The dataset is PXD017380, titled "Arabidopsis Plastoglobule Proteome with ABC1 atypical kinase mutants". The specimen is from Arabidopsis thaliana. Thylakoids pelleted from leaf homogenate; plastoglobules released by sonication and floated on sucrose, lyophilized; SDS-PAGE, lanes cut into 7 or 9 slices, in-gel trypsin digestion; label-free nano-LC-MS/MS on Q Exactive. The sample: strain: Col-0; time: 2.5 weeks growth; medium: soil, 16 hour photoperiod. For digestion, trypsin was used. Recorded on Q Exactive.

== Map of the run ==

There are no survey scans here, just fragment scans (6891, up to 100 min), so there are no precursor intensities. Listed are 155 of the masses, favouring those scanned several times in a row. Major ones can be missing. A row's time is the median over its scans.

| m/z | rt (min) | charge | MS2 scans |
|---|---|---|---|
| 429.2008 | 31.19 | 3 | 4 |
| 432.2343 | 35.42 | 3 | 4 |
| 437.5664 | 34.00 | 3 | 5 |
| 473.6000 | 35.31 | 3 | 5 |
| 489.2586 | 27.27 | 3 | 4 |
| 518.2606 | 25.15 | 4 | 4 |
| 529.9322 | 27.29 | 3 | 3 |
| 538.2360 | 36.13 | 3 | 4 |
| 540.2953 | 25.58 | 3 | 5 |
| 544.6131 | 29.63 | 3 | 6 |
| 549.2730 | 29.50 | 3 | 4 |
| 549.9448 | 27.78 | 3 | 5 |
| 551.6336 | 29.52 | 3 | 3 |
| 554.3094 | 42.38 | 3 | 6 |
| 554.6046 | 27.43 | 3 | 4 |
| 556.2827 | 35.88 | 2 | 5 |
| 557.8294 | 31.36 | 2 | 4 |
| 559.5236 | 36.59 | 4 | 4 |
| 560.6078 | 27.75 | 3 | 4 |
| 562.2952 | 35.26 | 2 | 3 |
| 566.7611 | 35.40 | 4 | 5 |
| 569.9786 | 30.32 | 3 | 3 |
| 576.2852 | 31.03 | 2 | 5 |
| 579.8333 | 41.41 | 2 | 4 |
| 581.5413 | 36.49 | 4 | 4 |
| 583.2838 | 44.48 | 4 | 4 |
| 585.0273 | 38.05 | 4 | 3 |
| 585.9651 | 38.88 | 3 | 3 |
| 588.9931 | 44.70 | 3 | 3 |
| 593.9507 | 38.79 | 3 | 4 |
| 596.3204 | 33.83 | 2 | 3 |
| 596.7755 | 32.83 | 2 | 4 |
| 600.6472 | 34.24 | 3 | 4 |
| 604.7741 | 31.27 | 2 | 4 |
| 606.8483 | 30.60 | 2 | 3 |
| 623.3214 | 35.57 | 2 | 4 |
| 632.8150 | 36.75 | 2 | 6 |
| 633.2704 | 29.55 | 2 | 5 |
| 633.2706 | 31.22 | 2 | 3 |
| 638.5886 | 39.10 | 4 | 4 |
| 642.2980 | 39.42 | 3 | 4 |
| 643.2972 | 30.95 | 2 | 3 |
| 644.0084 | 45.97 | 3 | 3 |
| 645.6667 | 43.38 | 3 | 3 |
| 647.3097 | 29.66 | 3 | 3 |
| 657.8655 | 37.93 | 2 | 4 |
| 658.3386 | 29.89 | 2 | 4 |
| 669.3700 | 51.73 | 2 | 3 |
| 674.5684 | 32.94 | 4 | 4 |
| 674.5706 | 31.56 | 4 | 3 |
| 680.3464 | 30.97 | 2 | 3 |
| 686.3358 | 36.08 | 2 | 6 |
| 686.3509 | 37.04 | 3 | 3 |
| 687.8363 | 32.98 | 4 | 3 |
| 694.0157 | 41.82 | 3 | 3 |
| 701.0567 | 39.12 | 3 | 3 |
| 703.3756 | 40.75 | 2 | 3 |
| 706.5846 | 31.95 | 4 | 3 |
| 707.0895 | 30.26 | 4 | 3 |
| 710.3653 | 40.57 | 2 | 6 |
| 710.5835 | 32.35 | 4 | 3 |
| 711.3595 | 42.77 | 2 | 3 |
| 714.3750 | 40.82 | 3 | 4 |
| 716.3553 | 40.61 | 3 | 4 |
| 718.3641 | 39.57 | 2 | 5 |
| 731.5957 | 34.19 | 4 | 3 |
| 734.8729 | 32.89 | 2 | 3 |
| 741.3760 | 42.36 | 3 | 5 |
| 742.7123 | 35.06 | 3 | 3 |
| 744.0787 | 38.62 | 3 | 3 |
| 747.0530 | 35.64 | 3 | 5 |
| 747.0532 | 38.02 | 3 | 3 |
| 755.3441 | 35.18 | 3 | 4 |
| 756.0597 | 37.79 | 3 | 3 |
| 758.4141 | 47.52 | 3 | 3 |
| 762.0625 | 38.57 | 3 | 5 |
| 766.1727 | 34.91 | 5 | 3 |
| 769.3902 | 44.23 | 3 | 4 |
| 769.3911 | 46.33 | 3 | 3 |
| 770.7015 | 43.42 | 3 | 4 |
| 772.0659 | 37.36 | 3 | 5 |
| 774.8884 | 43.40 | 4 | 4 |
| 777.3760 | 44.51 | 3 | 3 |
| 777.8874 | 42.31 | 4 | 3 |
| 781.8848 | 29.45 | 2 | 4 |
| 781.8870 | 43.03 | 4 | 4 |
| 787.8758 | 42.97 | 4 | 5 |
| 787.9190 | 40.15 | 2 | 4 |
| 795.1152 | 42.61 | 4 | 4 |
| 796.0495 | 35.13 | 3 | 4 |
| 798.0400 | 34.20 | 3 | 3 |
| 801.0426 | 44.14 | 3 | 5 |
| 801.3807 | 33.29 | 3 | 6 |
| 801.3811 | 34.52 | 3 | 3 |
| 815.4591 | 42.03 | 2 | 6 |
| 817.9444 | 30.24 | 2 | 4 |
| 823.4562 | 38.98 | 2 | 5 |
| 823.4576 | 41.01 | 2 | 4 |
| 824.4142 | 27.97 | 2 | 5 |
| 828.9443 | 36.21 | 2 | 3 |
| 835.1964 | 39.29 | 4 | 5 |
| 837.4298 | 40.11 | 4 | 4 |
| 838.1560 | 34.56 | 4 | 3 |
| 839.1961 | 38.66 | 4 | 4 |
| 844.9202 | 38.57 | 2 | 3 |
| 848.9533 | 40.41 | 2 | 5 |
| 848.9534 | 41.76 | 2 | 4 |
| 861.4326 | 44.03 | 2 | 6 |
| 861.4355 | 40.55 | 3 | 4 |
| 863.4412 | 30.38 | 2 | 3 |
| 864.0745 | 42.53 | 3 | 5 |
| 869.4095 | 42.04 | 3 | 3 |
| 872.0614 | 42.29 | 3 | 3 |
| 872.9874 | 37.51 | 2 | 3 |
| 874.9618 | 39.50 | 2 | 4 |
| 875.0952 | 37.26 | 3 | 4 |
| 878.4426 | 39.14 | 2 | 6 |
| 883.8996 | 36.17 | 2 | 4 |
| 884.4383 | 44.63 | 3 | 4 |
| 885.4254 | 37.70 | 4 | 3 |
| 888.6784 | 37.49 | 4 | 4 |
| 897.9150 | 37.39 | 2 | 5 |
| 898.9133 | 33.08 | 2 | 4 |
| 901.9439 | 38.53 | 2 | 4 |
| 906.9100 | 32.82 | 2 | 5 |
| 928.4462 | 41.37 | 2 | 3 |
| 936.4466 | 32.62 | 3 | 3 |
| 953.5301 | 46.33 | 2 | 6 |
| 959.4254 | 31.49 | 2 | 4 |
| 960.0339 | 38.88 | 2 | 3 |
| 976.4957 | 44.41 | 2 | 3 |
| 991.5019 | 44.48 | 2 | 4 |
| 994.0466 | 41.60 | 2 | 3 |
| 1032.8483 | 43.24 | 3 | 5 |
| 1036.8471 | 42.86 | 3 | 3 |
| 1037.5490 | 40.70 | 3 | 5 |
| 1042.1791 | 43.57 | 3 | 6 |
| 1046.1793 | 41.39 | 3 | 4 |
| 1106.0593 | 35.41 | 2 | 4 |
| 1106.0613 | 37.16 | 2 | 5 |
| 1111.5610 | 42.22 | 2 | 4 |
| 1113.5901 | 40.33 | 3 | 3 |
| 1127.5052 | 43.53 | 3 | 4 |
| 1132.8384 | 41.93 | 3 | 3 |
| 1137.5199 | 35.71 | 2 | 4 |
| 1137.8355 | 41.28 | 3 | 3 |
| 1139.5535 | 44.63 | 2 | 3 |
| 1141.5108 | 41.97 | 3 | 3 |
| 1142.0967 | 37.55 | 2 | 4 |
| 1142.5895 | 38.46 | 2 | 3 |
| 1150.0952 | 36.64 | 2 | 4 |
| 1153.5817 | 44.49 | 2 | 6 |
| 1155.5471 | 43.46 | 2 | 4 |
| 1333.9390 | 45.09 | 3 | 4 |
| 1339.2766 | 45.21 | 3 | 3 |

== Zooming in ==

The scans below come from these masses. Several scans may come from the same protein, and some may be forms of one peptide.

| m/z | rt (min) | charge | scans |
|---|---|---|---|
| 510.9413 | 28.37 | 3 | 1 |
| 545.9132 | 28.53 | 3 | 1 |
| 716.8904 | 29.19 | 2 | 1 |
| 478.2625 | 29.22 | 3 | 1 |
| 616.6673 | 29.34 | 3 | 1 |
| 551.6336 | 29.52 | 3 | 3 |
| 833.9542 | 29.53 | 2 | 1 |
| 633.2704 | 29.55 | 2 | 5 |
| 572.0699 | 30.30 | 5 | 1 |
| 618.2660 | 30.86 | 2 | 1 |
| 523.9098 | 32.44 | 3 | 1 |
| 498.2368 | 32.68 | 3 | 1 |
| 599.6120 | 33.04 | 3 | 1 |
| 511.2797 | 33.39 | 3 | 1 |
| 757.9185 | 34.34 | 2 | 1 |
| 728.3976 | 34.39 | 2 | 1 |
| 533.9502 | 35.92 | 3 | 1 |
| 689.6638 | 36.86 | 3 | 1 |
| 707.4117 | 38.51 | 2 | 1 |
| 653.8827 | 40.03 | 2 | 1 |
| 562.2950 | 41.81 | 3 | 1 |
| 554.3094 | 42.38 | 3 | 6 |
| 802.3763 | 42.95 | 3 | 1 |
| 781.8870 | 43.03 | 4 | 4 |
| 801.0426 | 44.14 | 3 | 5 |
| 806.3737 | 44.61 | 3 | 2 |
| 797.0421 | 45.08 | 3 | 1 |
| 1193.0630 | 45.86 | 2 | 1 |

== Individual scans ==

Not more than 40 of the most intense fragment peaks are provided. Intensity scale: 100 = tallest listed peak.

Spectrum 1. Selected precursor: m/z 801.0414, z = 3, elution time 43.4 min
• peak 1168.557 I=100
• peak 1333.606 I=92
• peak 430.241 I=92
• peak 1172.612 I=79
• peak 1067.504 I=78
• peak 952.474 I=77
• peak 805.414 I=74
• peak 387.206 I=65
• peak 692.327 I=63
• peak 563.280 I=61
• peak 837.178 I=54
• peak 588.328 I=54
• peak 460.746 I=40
Labelled peaks: 563.28 [y4]; 692.33 [y5 +E]; 805.41 [y6 +I]; 952.47 [y7 +F]; 1067.50 [y8 +D]; 1168.56 [y9 +T]
Top hit: GLMSFPLDGNNSTDFIEDW(ox)VK (prob. 0.40)

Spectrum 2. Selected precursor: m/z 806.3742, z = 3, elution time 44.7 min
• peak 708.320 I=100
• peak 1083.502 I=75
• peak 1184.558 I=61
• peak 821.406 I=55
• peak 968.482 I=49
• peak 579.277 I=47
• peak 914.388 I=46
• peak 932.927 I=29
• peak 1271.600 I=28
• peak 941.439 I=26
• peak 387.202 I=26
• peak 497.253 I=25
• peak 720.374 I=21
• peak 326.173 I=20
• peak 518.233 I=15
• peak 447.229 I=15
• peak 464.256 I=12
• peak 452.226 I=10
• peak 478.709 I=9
Labelled peaks: 464.26 [y3 +W(diox)VK]; 579.28 [y4 +D]; 708.32 [y5 +E]; 821.41 [y6 +I]; 968.48 [y7 +F]; 1083.50 [y8 +D]; 1184.56 [y9 +T]; 1271.60 [y10 +S]; 941.44 [y16^2]; 447.23 [y3-17]; 932.93 [y16-17^2]; 518.23 [b5-18]; 326.17 [int(PLD)]
Top hit: GLMSFPLDGNNSTDFIEDW(diox)VK (prob. 0.40)

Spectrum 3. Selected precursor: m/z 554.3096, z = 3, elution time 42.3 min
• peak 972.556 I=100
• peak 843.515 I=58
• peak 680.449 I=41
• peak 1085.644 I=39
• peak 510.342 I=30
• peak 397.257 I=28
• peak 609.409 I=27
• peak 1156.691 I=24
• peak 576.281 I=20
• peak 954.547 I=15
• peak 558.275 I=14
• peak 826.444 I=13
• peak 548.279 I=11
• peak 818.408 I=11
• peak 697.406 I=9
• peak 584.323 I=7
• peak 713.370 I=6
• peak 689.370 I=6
Labelled peaks: 397.26 [y3 +HLK]; 510.34 [y4 +L]; 609.41 [y5 +V]; 680.45 [y6 +A]; 843.52 [y7 +Y]; 972.56 [y8 +E]; 1085.64 [y9 +I]; 1156.69 [y10 +A]; 576.28 [b7]; 689.37 [b8 +I]; 818.41 [b9 +E]; 954.55 [y8-18]; 558.28 [b7-18]
Top hit: YGGVGAAIEYAVLHLK (prob. 0.99)

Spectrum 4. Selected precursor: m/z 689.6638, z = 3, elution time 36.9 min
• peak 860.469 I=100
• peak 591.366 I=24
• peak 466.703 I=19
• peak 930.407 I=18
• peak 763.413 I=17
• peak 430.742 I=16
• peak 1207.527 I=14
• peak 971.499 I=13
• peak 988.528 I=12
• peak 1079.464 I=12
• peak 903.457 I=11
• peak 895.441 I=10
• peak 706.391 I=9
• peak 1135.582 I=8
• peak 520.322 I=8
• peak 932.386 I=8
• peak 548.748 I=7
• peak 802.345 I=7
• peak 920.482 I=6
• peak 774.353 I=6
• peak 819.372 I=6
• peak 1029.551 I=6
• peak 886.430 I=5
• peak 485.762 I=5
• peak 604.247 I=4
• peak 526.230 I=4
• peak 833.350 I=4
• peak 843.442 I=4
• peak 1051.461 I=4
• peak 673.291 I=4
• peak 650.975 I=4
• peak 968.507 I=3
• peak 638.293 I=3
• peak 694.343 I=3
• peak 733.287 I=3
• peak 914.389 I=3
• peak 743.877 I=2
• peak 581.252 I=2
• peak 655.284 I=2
Labelled peaks: 520.32 [y4]; 591.37 [y5 +A]; 706.39 [y6 +D]; 763.41 [y7 +G]; 860.47 [y8 +P]; 430.74 [y8^2]; 988.53 [y9 +Q]; 1135.58 [y10 +F]; 694.34 [y12^2 +LD(al)]; 743.88 [y13^2 +V]; 581.25 [b5]; 932.39 [b8 +VLD(al)]; 466.70 [b8^2]; 1079.46 [b9 +F]; 1207.53 [b10 +Q]; 843.44 [y8-17]; 971.50 [y9-17]; 485.76 [y9-18^2]; 895.44 [y16-18^2]; 914.39 [b8-18]; 673.29 [int(PSHVLD(al))]
Top hit: VC(cam)PSHVLDFQPGDAFVVR and an aluminium ion in place of three protons (+23.958 Da), position not fixed by the fragments (prob. 0.90)

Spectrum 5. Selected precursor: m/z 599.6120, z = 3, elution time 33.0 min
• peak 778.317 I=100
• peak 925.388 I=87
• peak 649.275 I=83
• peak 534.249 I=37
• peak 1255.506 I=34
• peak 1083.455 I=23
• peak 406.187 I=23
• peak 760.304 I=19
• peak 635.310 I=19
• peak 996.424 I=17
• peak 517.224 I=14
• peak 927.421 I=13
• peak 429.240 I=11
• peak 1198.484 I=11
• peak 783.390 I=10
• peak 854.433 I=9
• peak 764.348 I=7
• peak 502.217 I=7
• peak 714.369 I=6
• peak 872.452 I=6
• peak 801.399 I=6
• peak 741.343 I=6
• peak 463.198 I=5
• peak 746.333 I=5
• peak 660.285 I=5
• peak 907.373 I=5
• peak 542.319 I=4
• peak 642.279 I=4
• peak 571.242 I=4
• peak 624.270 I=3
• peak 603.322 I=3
Labelled peaks: 406.19 [y3 +C(cam)GR(me)]; 534.25 [y4 +Q]; 649.28 [y5 +D]; 778.32 [y6 +E]; 925.39 [y7 +F]; 463.20 [y7^2]; 996.42 [y8 +A]; 1083.46 [y9 +S]; 1198.48 [y10 +D]; 1255.51 [y11 +G]; 429.24 [b4]; 542.32 [b5 +L]; 714.37 [b7 +GD]; 801.40 [b8 +S]; 517.22 [y4-17]; 760.30 [y6-18]; 907.37 [y7-18]; 783.39 [b8-18]; 854.43 [b9-18]
Top hit: VISELGDSAFEDQC(cam)GR(me) (prob. 0.85)

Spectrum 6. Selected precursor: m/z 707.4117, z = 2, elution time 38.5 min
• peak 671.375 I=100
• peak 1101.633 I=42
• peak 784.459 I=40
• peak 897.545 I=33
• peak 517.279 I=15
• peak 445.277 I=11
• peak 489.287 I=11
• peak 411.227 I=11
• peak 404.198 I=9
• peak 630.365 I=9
Labelled peaks: none
Top hit: none found

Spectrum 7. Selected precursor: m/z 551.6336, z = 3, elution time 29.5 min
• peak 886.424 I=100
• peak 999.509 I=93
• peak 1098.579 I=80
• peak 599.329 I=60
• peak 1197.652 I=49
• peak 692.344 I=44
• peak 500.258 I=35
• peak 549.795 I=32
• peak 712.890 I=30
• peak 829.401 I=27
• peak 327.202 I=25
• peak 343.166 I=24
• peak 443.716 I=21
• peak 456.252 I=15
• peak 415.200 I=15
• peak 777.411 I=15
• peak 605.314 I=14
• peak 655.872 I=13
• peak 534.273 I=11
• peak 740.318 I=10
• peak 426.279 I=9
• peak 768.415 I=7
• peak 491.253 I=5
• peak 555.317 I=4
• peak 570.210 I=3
Labelled peaks: 534.27 [y5]; 605.31 [y6 +A]; 692.34 [y7 +S]; 829.40 [y8 +H]; 415.20 [y8^2]; 886.42 [y9 +G]; 443.72 [y9^2]; 999.51 [y10 +I]; 500.26 [y10^2]; 1098.58 [y11 +V]; 549.80 [y11^2]; 1197.65 [y12 +V]; 599.33 [y12^2]; 655.87 [y13^2 +I]; 712.89 [y14^2 +N]; 777.41 [y15^2 +E]; 343.17 [b3 +VEN]; 456.25 [b4 +I]; 555.32 [b5 +V]; 491.25 [y10-18^2]; 768.42 [y15-18^2]; 327.20 [int(NIV)]
Top hit: VENIVVIGHSAC(cam)GGIK (prob. 0.99)

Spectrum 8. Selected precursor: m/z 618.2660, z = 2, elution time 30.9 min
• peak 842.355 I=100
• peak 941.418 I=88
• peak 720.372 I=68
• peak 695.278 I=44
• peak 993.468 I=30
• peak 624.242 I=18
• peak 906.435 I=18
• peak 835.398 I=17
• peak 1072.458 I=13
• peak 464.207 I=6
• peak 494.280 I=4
Labelled peaks: 464.21 [y4]; 624.24 [y5 +C(cam)]; 695.28 [y6 +A]; 842.36 [y7 +F]; 941.42 [y8 +V]; 1072.46 [y9 +M]
Top hit: YMVFAC(cam)SDSR (prob. 0.99)

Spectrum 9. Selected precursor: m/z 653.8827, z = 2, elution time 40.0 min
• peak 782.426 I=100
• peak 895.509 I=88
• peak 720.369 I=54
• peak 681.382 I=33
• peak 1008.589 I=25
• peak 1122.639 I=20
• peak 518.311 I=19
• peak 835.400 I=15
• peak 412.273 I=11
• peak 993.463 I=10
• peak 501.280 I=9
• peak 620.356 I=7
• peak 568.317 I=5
Labelled peaks: 518.31 [y4]; 681.38 [y5 +Y]; 782.43 [y6 +T]; 895.51 [y7 +L]; 1008.59 [y8 +L]; 1122.64 [y9 +N]; 501.28 [y4-17]
Top hit: LANLLTYPFVR (prob. 0.99)

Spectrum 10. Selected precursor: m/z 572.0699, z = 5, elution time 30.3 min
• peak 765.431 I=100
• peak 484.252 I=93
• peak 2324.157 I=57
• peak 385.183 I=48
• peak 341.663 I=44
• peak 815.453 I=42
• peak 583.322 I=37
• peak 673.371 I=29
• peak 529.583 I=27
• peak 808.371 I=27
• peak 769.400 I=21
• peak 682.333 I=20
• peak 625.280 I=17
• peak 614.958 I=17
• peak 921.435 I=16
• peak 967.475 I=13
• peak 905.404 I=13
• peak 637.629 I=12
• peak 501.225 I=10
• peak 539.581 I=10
Labelled peaks: none
Top hit: not identified

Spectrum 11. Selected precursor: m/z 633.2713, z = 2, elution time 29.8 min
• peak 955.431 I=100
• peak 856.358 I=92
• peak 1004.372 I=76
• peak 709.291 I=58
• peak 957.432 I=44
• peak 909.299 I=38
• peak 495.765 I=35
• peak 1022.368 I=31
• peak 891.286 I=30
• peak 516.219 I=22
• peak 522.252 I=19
Labelled peaks: none
Top hit: unidentified

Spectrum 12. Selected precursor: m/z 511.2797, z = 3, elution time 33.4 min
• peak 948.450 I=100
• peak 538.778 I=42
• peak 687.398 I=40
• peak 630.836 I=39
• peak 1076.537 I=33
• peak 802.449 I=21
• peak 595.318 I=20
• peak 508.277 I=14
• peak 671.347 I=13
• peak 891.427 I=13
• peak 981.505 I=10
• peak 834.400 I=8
Labelled peaks: 508.28 [y4]; 671.35 [y5 +Y]; 834.40 [y6 +Y]; 891.43 [y7 +G]; 948.45 [y8 +G]; 1076.54 [y9 +K]; 538.78 [y9^2]; 595.32 [y10^2 +L]; 630.84 [y11^2 +A]
Top hit: GTLALKGGYYDFVK (prob. 0.99)

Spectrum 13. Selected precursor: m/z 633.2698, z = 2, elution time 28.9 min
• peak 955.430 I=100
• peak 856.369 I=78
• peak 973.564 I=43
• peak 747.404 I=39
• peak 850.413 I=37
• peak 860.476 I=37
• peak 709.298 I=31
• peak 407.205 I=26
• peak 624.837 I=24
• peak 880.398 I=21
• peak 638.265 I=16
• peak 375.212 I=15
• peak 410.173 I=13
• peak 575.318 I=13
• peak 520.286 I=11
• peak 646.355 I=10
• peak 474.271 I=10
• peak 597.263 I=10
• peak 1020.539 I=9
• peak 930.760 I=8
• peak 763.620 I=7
Labelled peaks: none
Top hit: unidentified

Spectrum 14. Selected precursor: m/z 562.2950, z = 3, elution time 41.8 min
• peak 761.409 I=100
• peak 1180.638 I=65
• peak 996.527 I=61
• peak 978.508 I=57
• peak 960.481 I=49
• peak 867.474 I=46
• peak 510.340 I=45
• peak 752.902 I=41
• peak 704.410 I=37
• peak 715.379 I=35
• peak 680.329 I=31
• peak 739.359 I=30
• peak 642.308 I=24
Labelled peaks: none
Top hit: unassigned

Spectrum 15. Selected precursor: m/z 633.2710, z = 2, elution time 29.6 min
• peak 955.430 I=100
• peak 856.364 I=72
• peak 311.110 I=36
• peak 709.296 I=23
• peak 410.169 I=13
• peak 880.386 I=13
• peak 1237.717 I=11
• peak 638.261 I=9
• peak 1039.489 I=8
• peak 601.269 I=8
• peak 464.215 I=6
Labelled peaks: 464.22 [y4]; 638.26 [y5 +C(pam)]; 709.30 [y6 +A]; 856.36 [y7 +F]; 955.43 [y8 +V]; 311.11 [b2 +YM(ox)]; 410.17 [b3 +V]; 601.27 [p-64^2]
Top hit: YM(ox)VFAC(pam)SDSR (prob. 0.90)

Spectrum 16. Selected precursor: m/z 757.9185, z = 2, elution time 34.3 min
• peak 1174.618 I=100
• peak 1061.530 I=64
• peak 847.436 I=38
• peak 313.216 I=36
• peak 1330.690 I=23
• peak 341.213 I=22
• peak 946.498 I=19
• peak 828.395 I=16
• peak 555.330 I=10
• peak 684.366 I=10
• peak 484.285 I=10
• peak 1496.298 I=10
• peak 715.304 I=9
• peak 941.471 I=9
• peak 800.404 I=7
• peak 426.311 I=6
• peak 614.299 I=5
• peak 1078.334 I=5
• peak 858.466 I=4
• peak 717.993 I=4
Labelled peaks: 484.29 [y4]; 555.33 [y5 +A]; 684.37 [y6 +E]; 847.44 [y7 +Y]; 946.50 [y8 +V]; 1061.53 [y9 +D]; 1174.62 [y10 +L]; 1330.69 [y12 +GV]; 341.21 [b4]
Top hit: LAGVLDVYEAHLSK (prob. 0.99)

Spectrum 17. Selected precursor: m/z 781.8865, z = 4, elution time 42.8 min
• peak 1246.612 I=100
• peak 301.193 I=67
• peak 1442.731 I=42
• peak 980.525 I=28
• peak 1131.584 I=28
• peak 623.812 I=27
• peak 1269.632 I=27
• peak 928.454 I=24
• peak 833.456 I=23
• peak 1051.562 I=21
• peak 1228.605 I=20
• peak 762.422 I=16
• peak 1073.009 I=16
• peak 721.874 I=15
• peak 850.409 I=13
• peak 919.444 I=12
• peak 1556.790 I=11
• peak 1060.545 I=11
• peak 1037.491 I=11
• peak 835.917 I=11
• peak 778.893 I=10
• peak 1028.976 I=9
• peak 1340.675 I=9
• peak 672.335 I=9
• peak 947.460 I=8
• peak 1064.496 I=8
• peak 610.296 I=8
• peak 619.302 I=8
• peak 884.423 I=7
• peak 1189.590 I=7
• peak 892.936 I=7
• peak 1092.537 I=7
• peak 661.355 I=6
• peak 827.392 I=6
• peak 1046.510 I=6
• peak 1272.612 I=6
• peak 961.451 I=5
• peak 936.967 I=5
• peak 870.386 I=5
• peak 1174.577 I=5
Labelled peaks: none
Top hit: unknown

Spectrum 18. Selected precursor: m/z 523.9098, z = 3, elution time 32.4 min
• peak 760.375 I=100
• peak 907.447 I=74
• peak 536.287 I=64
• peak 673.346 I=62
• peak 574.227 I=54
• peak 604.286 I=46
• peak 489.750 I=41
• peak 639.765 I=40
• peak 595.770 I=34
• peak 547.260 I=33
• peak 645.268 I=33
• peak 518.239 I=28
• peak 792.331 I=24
Labelled peaks: 536.29 [y4]; 673.35 [y5 +H]; 760.38 [y6 +S]; 907.45 [y7 +F]; 489.75 [y8^2 +A]; 547.26 [y9^2 +D]; 604.29 [y10^2 +N]; 595.77 [y10-17^2]; 574.23 [b5-18]; 645.27 [b6-18]; 792.33 [b7-18]; 639.77 [b11-18^2]; 518.24 [p-17^3]
Top hit: QAYNDAFSHFDVR (prob. 0.99)

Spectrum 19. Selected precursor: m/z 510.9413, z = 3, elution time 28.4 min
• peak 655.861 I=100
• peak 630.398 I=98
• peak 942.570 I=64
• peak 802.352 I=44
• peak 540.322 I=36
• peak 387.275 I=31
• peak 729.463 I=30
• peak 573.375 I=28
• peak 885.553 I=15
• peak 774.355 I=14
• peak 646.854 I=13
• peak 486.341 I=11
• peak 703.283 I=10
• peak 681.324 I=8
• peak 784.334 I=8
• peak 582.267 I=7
Labelled peaks: 387.28 [y3 +LVR]; 486.34 [y4 +V]; 573.38 [y5 +S]; 630.40 [y6 +G]; 729.46 [y7 +V]; 885.55 [y9 +GV]; 942.57 [y10 +G]; 540.32 [y11^2 +H]; 655.86 [y14^2 +SGS]; 703.28 [b8]; 802.35 [b9 +V]; 646.85 [y14-18^2]; 784.33 [b9-18]; 774.36 [a9]
Top hit: GYSGSHGGVVGSVLVR (prob. 0.99)

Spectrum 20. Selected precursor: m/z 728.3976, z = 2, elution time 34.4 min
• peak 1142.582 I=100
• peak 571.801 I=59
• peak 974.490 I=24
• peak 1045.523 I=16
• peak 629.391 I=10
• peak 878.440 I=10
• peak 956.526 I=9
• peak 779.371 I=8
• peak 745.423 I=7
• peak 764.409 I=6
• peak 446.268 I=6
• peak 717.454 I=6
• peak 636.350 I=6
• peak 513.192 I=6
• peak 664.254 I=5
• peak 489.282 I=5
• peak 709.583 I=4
Labelled peaks: 446.27 [y4]; 745.42 [y7 +DAI]; 974.49 [y9 +ND]; 1045.52 [y10 +A]; 1142.58 [y11 +P]; 571.80 [y11^2]; 513.19 [int(PANDD)]
Top hit: ISIPANDDAIASIR (prob. 0.90)

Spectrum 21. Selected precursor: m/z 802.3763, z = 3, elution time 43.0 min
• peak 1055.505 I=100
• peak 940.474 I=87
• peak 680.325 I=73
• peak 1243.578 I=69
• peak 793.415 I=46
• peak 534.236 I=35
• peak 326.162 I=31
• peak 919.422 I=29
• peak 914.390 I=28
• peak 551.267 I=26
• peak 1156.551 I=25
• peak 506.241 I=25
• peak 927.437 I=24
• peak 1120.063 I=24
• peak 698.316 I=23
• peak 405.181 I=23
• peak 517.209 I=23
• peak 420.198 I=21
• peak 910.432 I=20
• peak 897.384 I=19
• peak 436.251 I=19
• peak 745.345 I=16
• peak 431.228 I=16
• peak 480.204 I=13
Labelled peaks: 436.25 [y3 +W(kyn)VK]; 680.33 [y5 +ED]; 793.42 [y6 +I]; 940.47 [y7 +F]; 1055.51 [y8 +D]; 1156.55 [y9 +T]; 1243.58 [y10 +S]; 927.44 [y16^2]; 405.18 [b4]; 534.24 [b5-18]
Top hit: GLM(ox)SFPLDGNNSTDFIEDW(kyn)VK (prob. 0.40)

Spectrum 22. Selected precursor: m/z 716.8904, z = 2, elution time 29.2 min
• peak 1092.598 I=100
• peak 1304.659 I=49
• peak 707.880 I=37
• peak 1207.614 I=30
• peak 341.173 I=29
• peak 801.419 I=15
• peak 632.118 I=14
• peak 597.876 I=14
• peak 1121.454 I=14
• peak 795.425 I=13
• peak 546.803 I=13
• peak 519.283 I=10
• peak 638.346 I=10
Labelled peaks: 519.28 [y5]; 795.43 [y7 +YI]; 1092.60 [y10 +PSI]; 546.80 [y10^2]; 1207.61 [y11 +D]; 1304.66 [y12 +P]; 638.35 [b6]; 801.42 [b7 +Y]; 707.88 [p-18^2]
Top hit: KPDPSIYITAAEK (prob. 0.99)

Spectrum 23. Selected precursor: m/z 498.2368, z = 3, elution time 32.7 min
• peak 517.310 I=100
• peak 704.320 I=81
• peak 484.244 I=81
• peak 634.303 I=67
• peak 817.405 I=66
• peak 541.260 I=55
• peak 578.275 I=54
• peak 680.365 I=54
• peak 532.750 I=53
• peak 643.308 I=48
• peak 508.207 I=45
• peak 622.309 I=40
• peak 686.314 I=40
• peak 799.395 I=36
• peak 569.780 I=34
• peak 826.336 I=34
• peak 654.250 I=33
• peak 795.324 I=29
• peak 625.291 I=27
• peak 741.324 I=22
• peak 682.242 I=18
Labelled peaks: 484.24 [y4]; 541.26 [y5 +G]; 704.32 [y6 +Y]; 817.41 [y7 +L]; 508.21 [b4]; 686.31 [y6-18]; 799.40 [y7-18]
Top hit: YETNPALYGELAK, carrying an aluminium ion in place of three protons (+23.958 Da) at an undetermined site (prob. 0.40)

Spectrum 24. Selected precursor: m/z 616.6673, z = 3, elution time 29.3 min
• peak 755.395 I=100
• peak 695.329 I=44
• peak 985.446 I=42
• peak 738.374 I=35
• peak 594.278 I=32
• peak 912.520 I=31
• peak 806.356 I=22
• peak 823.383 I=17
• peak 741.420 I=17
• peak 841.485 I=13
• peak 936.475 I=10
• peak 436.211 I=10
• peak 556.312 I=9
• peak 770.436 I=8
Labelled peaks: 436.21 [y4]; 594.28 [y6 +GT]; 695.33 [y7 +T]; 823.38 [y8 +Q]; 936.48 [y9 +L]; 556.31 [b5]; 770.44 [b7 +IT]; 841.49 [b8 +A]; 912.52 [b9 +A]; 806.36 [y8-17]; 741.42 [b15-18^2]
Top hit: AKVEQITAALQTGTSSDK (prob. 0.90)

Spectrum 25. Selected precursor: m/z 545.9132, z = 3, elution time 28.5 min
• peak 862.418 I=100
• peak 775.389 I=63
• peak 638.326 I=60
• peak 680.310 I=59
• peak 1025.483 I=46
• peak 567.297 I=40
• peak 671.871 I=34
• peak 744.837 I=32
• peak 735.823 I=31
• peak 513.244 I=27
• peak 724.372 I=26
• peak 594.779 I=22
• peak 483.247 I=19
Labelled peaks: 567.30 [y5]; 638.33 [y6 +A]; 775.39 [y7 +H]; 862.42 [y8 +S]; 1025.48 [y9 +Y]; 513.24 [y9^2]; 594.78 [y10^2 +Y]; 680.31 [y12^2 +GN]; 744.84 [y13^2 +E]; 735.82 [y13-18^2]
Top hit: FEGNYYSHASSFAR (prob. 0.99)

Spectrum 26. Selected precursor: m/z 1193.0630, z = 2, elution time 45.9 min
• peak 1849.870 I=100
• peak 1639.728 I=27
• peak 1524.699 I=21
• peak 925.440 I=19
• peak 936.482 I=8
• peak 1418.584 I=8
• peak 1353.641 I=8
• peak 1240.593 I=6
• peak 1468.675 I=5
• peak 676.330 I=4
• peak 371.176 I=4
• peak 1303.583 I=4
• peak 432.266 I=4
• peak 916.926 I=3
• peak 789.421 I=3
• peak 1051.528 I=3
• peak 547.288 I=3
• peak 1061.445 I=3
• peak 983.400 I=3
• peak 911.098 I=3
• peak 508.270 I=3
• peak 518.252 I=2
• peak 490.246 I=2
Labelled peaks: 432.27 [y3 +WVK]; 547.29 [y4 +D]; 676.33 [y5 +E]; 789.42 [y6 +I]; 936.48 [y7 +F]; 1051.53 [y8 +D]; 1353.64 [y11 +NST]; 1524.70 [y13 +GN]; 1639.73 [y14 +D]; 1849.87 [y16 +PL]; 925.44 [y16^2]; 916.93 [y16-17^2]; 371.18 [b4-18]; 518.25 [b5-18]
Top hit: GLMSFPLDGNNSTDFIEDWVK (prob. 0.99)

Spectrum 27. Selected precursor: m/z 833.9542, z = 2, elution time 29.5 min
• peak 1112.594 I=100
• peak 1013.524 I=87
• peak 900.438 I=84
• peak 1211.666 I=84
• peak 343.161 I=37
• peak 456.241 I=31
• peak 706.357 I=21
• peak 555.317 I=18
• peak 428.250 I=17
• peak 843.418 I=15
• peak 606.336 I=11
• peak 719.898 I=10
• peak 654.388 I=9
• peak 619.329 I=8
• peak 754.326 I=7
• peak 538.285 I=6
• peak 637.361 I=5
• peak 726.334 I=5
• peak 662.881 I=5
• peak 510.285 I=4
Relative to scan 7, the neutral mass is about 14.01 Da heavier. The peaks in common include that scan's b3, b4 and b5. Shifted by that mass: scan 7's y6 to 619.33, y7 to 706.36, y8 to 843.42, y9 to 900.44, y10 to 1013.52.
Labelled peaks: 619.33 [y6]; 706.36 [y7 +S]; 843.42 [y8 +H]; 900.44 [y9 +G]; 1013.52 [y10 +I]; 1112.59 [y11 +V]; 1211.67 [y12 +V]; 606.34 [y12^2]; 662.88 [y13^2 +I]; 719.90 [y14^2 +N]; 343.16 [b3 +VEN]; 456.24 [b4 +I]; 555.32 [b5 +V]; 654.39 [b6 +V]; 538.29 [b5-17]; 637.36 [b6-17]; 428.25 [a4]
Top hit: VENIVVIGHSAC(pam)GGIK (prob. 0.70)

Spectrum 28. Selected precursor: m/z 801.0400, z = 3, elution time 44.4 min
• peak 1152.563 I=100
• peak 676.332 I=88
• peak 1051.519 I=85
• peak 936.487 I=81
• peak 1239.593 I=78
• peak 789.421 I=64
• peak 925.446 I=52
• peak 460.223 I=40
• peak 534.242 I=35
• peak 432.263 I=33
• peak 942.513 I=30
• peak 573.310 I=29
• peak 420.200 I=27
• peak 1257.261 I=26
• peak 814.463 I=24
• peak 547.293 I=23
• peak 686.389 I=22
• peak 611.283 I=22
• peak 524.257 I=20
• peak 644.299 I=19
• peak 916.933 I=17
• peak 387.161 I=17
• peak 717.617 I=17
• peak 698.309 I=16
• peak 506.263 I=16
Compared with scan 26, this peptide measures about 15.99 Da heavier. Recurring here: scan 26's y3, y4, y5, y6, y7, y8 and y16^2.
Labelled peaks: 432.26 [y3 +WVK]; 547.29 [y4 +D]; 676.33 [y5 +E]; 789.42 [y6 +I]; 936.49 [y7 +F]; 1051.52 [y8 +D]; 1152.56 [y9 +T]; 1239.59 [y10 +S]; 925.45 [y16^2]; 916.93 [y16-17^2]; 534.24 [b5-18]; 611.28 [int(PLDGNN)]
Top hit: GLM(ox)SFPLDGNNSTDFIEDWVK (prob. 0.90)

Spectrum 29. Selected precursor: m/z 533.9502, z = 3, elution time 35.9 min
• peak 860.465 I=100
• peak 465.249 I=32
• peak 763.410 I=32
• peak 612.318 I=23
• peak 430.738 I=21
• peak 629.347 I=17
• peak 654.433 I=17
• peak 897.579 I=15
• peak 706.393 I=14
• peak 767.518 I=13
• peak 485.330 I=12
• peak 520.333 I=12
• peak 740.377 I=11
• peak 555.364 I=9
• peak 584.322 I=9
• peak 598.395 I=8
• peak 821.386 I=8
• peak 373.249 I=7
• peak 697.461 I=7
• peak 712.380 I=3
Compared with scan 4, this peptide measures about 467.14 Da lighter. Shared peaks include scan 4's y4, y6, y7, y8 and y8^2. Shifted by that mass: scan 4's b8 to 465.25 (b4 here), b9 to 612.32 (b5 here), b10 to 740.38 (b6 here).
Labelled peaks: 520.33 [y4]; 706.39 [y6 +DA]; 763.41 [y7 +G]; 860.47 [y8 +P]; 430.74 [y8^2]; 465.25 [b4]; 612.32 [b5 +F]; 740.38 [b6 +Q]; 584.32 [a5]; 712.38 [a6]
Top hit: HVLDFQPGDAFVVR (prob. 0.99)

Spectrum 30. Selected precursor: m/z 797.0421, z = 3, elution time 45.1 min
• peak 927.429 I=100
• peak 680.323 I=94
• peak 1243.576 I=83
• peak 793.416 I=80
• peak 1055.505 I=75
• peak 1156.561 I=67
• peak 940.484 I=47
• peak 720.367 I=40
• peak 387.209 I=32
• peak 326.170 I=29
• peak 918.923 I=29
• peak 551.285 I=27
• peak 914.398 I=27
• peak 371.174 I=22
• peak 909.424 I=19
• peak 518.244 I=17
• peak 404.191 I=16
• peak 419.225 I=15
Labelled peaks: 551.29 [y4]; 680.32 [y5 +E]; 793.42 [y6 +I]; 940.48 [y7 +F]; 1055.51 [y8 +D]; 1156.56 [y9 +T]; 1243.58 [y10 +S]; 927.43 [y16^2]; 419.23 [y3-17]; 918.92 [y16-17^2]; 371.17 [b4-18]; 518.24 [b5-18]; 326.17 [int(PLD)]
Top hit: GLMSFPLDGNNSTDFIEDW(kyn)VK (prob. 0.40)

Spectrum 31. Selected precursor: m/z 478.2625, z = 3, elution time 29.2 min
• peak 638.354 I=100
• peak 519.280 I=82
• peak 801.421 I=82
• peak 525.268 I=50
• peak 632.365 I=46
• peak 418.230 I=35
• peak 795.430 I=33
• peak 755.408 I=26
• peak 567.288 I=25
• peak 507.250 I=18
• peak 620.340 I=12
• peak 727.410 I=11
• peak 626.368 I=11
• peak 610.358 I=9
The same neutral mass as scan 22, at another charge and at about the same time. The peaks in common include scan 22's b6, b7, y5 and y7.
Labelled peaks: 418.23 [y4]; 519.28 [y5 +T]; 632.37 [y6 +I]; 795.43 [y7 +Y]; 525.27 [b5]; 638.35 [b6 +I]; 801.42 [b7 +Y]; 620.34 [b6-18]; 610.36 [a6]
Top hit: KPDPSIYITAAEK (prob. 0.90)

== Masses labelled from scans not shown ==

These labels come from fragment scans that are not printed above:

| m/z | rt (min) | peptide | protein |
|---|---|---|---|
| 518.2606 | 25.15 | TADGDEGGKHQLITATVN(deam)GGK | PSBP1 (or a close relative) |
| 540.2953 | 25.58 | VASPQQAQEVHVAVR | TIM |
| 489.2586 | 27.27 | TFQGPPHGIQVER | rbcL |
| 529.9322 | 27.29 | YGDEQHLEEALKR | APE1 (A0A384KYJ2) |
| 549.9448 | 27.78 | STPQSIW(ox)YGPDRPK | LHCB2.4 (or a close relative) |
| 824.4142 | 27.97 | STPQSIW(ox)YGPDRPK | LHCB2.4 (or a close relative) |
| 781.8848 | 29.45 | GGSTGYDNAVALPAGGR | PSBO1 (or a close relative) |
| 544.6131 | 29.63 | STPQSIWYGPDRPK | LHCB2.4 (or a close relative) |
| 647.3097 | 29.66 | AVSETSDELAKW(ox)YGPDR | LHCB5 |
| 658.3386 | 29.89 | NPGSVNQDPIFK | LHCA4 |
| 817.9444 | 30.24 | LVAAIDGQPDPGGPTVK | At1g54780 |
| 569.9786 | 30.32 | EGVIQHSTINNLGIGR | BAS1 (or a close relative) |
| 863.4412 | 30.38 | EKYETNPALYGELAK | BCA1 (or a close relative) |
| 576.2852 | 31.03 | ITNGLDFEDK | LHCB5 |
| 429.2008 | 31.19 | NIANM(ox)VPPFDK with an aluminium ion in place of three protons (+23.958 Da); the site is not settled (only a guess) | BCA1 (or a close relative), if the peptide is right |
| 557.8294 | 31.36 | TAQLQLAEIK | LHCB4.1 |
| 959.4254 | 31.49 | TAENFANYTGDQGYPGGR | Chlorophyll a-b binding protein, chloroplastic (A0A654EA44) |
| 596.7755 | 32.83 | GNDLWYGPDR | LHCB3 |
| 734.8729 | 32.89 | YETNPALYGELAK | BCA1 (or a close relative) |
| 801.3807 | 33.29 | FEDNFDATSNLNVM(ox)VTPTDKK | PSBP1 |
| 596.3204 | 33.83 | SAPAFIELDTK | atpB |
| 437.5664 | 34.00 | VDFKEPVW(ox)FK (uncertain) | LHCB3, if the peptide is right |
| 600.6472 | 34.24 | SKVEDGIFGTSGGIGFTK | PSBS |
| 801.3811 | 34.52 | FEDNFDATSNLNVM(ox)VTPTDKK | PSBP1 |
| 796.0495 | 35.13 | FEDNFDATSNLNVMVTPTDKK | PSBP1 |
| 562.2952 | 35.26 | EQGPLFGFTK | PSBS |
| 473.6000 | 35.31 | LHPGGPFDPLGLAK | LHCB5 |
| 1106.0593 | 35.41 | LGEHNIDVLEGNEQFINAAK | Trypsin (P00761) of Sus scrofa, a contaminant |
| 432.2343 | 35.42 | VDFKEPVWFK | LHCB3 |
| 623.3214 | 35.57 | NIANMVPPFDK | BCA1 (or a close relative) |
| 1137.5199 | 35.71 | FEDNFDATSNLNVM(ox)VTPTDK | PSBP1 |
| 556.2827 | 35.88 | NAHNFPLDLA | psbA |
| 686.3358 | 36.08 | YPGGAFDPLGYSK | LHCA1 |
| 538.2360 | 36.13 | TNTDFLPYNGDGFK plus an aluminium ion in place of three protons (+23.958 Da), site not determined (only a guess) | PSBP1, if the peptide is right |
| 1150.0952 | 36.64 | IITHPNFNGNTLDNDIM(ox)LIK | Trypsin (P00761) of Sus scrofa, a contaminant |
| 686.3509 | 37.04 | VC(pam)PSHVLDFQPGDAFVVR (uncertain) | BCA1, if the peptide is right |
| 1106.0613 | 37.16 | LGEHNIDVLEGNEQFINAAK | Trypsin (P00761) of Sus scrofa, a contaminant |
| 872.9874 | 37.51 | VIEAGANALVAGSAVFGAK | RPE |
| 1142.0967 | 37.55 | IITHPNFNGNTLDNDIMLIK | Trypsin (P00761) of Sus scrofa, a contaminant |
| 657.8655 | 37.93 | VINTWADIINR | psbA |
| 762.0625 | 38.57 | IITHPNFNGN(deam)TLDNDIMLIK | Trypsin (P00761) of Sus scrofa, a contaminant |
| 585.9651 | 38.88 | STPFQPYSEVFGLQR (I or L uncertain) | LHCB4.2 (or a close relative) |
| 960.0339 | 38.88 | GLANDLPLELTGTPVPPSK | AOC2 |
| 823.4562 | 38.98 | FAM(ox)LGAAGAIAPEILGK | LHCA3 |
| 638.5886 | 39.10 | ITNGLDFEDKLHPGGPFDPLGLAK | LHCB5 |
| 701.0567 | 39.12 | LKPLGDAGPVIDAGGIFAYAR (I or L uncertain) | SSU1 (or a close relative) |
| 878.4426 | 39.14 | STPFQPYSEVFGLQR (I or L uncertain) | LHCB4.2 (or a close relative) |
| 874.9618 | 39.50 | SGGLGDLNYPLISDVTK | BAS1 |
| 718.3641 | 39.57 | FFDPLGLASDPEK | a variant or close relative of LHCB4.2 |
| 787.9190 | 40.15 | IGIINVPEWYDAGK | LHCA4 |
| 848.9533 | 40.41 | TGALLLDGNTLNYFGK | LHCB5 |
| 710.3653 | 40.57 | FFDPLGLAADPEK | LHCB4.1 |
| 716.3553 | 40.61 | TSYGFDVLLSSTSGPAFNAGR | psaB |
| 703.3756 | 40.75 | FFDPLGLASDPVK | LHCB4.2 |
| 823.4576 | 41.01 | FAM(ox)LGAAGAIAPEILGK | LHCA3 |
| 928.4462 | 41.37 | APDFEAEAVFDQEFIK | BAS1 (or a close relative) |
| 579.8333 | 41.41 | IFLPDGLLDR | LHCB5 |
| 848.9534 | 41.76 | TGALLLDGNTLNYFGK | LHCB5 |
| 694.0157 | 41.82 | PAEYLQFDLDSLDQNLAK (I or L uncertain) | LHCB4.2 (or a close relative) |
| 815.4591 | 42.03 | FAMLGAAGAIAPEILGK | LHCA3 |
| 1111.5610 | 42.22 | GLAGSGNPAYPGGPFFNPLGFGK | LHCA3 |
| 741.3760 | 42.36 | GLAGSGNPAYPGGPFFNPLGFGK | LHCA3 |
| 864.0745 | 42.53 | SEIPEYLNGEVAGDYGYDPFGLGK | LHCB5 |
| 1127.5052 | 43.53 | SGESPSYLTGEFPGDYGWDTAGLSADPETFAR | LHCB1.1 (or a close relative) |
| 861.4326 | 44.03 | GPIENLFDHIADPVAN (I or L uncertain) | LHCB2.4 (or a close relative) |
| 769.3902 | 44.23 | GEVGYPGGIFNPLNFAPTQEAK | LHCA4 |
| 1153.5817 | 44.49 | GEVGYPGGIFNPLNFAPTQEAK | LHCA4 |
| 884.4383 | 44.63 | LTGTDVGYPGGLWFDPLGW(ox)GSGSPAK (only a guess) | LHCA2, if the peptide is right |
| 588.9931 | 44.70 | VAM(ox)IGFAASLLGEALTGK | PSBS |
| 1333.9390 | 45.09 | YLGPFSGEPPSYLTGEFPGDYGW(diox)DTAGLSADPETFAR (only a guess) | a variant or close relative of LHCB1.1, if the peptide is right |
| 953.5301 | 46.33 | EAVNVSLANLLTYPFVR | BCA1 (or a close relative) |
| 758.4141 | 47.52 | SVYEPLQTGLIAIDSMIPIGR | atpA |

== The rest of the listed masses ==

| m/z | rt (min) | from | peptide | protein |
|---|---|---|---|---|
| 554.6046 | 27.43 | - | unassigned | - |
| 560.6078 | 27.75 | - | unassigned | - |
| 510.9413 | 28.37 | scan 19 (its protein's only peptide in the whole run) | GYSGSHGGVVGSVLVR | Maf-like protein (A0A1P8BDL4) (rests on one peptide) |
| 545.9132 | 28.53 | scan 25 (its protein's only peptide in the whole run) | FEGNYYSHASSFAR | ARGAH2 (rests on one peptide) |
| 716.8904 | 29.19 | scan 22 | KPDPSIYITAAEK | At4g39970 |
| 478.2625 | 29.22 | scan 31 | KPDPSIYITAAEK | At4g39970 |
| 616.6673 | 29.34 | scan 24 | AKVEQITAALQTGTSSDK | BCA1 |
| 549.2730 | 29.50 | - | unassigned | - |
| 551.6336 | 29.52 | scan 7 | VENIVVIGHSAC(cam)GGIK | BCA1 (or a close relative) |
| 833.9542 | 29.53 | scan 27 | VENIVVIGHSAC(pam)GGIK (uncertain) | BCA1 (or a close relative), if the peptide is right |
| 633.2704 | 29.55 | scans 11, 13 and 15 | YM(ox)VFAC(pam)SDSR | BCA1 (or a close relative) |
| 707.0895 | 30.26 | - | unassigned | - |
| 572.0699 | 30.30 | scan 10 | unassigned | - |
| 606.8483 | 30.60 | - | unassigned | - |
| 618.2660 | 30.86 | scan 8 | YMVFAC(cam)SDSR | BCA1 (or a close relative) |
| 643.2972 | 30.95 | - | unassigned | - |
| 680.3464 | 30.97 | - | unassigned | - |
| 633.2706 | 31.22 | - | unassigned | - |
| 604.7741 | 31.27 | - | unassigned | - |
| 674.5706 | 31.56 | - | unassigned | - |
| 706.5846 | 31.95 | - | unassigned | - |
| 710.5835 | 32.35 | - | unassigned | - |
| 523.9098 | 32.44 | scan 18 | QAYNDAFSHFDVR | At4g39970 |
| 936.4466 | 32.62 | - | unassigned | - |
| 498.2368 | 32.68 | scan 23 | YETNPALYGELAK and an aluminium ion in place of three protons (+23.958 Da), position not fixed by the fragments (only a guess) | BCA1 (or a close relative), if the peptide is right |
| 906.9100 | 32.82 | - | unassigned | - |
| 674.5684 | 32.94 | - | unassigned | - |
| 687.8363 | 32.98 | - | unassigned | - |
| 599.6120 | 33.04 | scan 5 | VISELGDSAFEDQC(cam)GR(me) | BCA1 |
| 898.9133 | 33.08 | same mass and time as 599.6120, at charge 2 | VISELGDSAFEDQC(cam)GR(me) | BCA1 |
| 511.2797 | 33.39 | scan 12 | GTLALKGGYYDFVK | BCA1 |
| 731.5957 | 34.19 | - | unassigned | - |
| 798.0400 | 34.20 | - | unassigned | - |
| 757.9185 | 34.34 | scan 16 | LAGVLDVYEAHLSK | GSTF9 |
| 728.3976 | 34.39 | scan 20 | ISIPANDDAIASIR | rps2 |
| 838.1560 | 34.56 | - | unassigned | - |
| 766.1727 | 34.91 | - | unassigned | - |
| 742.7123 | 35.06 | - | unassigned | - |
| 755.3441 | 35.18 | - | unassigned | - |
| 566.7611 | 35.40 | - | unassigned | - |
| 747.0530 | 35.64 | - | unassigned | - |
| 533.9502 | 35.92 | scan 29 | HVLDFQPGDAFVVR | BCA1 |
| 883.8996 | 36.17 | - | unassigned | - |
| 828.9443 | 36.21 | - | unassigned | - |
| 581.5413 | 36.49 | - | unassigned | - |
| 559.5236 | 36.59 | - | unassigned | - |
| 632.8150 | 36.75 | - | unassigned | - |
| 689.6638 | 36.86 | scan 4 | VC(cam)PSHVLDFQPGDAFVVR with an aluminium ion in place of three protons (+23.958 Da) (unlocalised) | BCA1 |
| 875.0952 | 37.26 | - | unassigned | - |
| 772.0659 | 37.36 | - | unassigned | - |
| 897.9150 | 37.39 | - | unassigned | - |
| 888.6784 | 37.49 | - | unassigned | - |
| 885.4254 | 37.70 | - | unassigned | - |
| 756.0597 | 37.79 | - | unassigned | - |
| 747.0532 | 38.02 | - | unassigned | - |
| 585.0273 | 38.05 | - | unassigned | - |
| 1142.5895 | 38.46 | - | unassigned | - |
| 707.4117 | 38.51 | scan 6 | unassigned | - |
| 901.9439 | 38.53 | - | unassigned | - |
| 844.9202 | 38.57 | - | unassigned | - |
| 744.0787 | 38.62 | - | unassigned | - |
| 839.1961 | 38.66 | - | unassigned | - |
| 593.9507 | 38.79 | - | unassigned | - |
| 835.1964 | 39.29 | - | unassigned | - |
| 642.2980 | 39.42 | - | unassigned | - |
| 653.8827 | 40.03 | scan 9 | LANLLTYPFVR | BCA1 (or a close relative) |
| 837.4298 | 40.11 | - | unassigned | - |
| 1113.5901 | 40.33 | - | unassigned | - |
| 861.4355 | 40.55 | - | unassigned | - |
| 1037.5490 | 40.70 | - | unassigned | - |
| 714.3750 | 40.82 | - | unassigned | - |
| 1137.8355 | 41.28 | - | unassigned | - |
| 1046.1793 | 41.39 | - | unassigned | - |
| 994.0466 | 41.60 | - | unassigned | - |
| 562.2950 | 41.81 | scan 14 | unassigned | - |
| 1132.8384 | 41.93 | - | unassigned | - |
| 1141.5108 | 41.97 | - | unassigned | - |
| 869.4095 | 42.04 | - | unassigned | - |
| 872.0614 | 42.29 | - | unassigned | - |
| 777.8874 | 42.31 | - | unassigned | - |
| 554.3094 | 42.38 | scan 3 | YGGVGAAIEYAVLHLK | BCA1 |
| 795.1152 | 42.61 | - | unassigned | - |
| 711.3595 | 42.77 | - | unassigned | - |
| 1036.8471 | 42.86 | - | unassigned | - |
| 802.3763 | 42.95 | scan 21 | GLM(ox)SFPLDGNNSTDFIEDW(kyn)VK (only a guess) | BCA1 (or a close relative), if the peptide is right |
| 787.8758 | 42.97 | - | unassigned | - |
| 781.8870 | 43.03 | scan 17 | unassigned | - |
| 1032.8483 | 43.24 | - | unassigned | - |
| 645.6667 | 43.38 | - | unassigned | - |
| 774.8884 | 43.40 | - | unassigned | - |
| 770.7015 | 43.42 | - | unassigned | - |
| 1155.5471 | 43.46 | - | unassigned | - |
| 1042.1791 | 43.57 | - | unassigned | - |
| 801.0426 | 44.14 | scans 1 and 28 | GLM(ox)SFPLDGNNSTDFIEDWVK | BCA1 (or a close relative) |
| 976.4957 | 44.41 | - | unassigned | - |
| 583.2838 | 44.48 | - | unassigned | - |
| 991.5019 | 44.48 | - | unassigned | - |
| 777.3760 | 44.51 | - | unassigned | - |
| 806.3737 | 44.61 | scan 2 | GLMSFPLDGNNSTDFIEDW(diox)VK (only a guess) | BCA1 (or a close relative), if the peptide is right |
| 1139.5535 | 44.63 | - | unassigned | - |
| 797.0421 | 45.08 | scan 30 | GLMSFPLDGNNSTDFIEDW(kyn)VK (only a guess) | BCA1 (or a close relative), if the peptide is right |
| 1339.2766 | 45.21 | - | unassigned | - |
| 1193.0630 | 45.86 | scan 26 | GLMSFPLDGNNSTDFIEDWVK | BCA1 (or a close relative) |
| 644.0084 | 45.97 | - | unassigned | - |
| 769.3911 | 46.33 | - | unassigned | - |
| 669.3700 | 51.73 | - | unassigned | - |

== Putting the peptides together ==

- Scans 3, 4, 5, 7, 8, 9, 12, 15, 24, 26, 28 and 29: 10 peptides of Beta carbonic anhydrase 1, chloroplastic (BCA1, P27140). These scans cover residues 106-123, 162-189, 203-255, 264-279, 289-299 and 305-318 of its 347 residues. 4 of the peptides could also come from a close relative. Scans 1, 2, 21, 23, 27 and 30 may belong here too.
- Scans 18, 22 and 31: 2 peptides of Haloacid dehalogenase-like hydrolase domain-containing protein At4g39970 (At4g39970, Q680K2). These scans cover residues 83-95 and 234-246 of its 316 residues.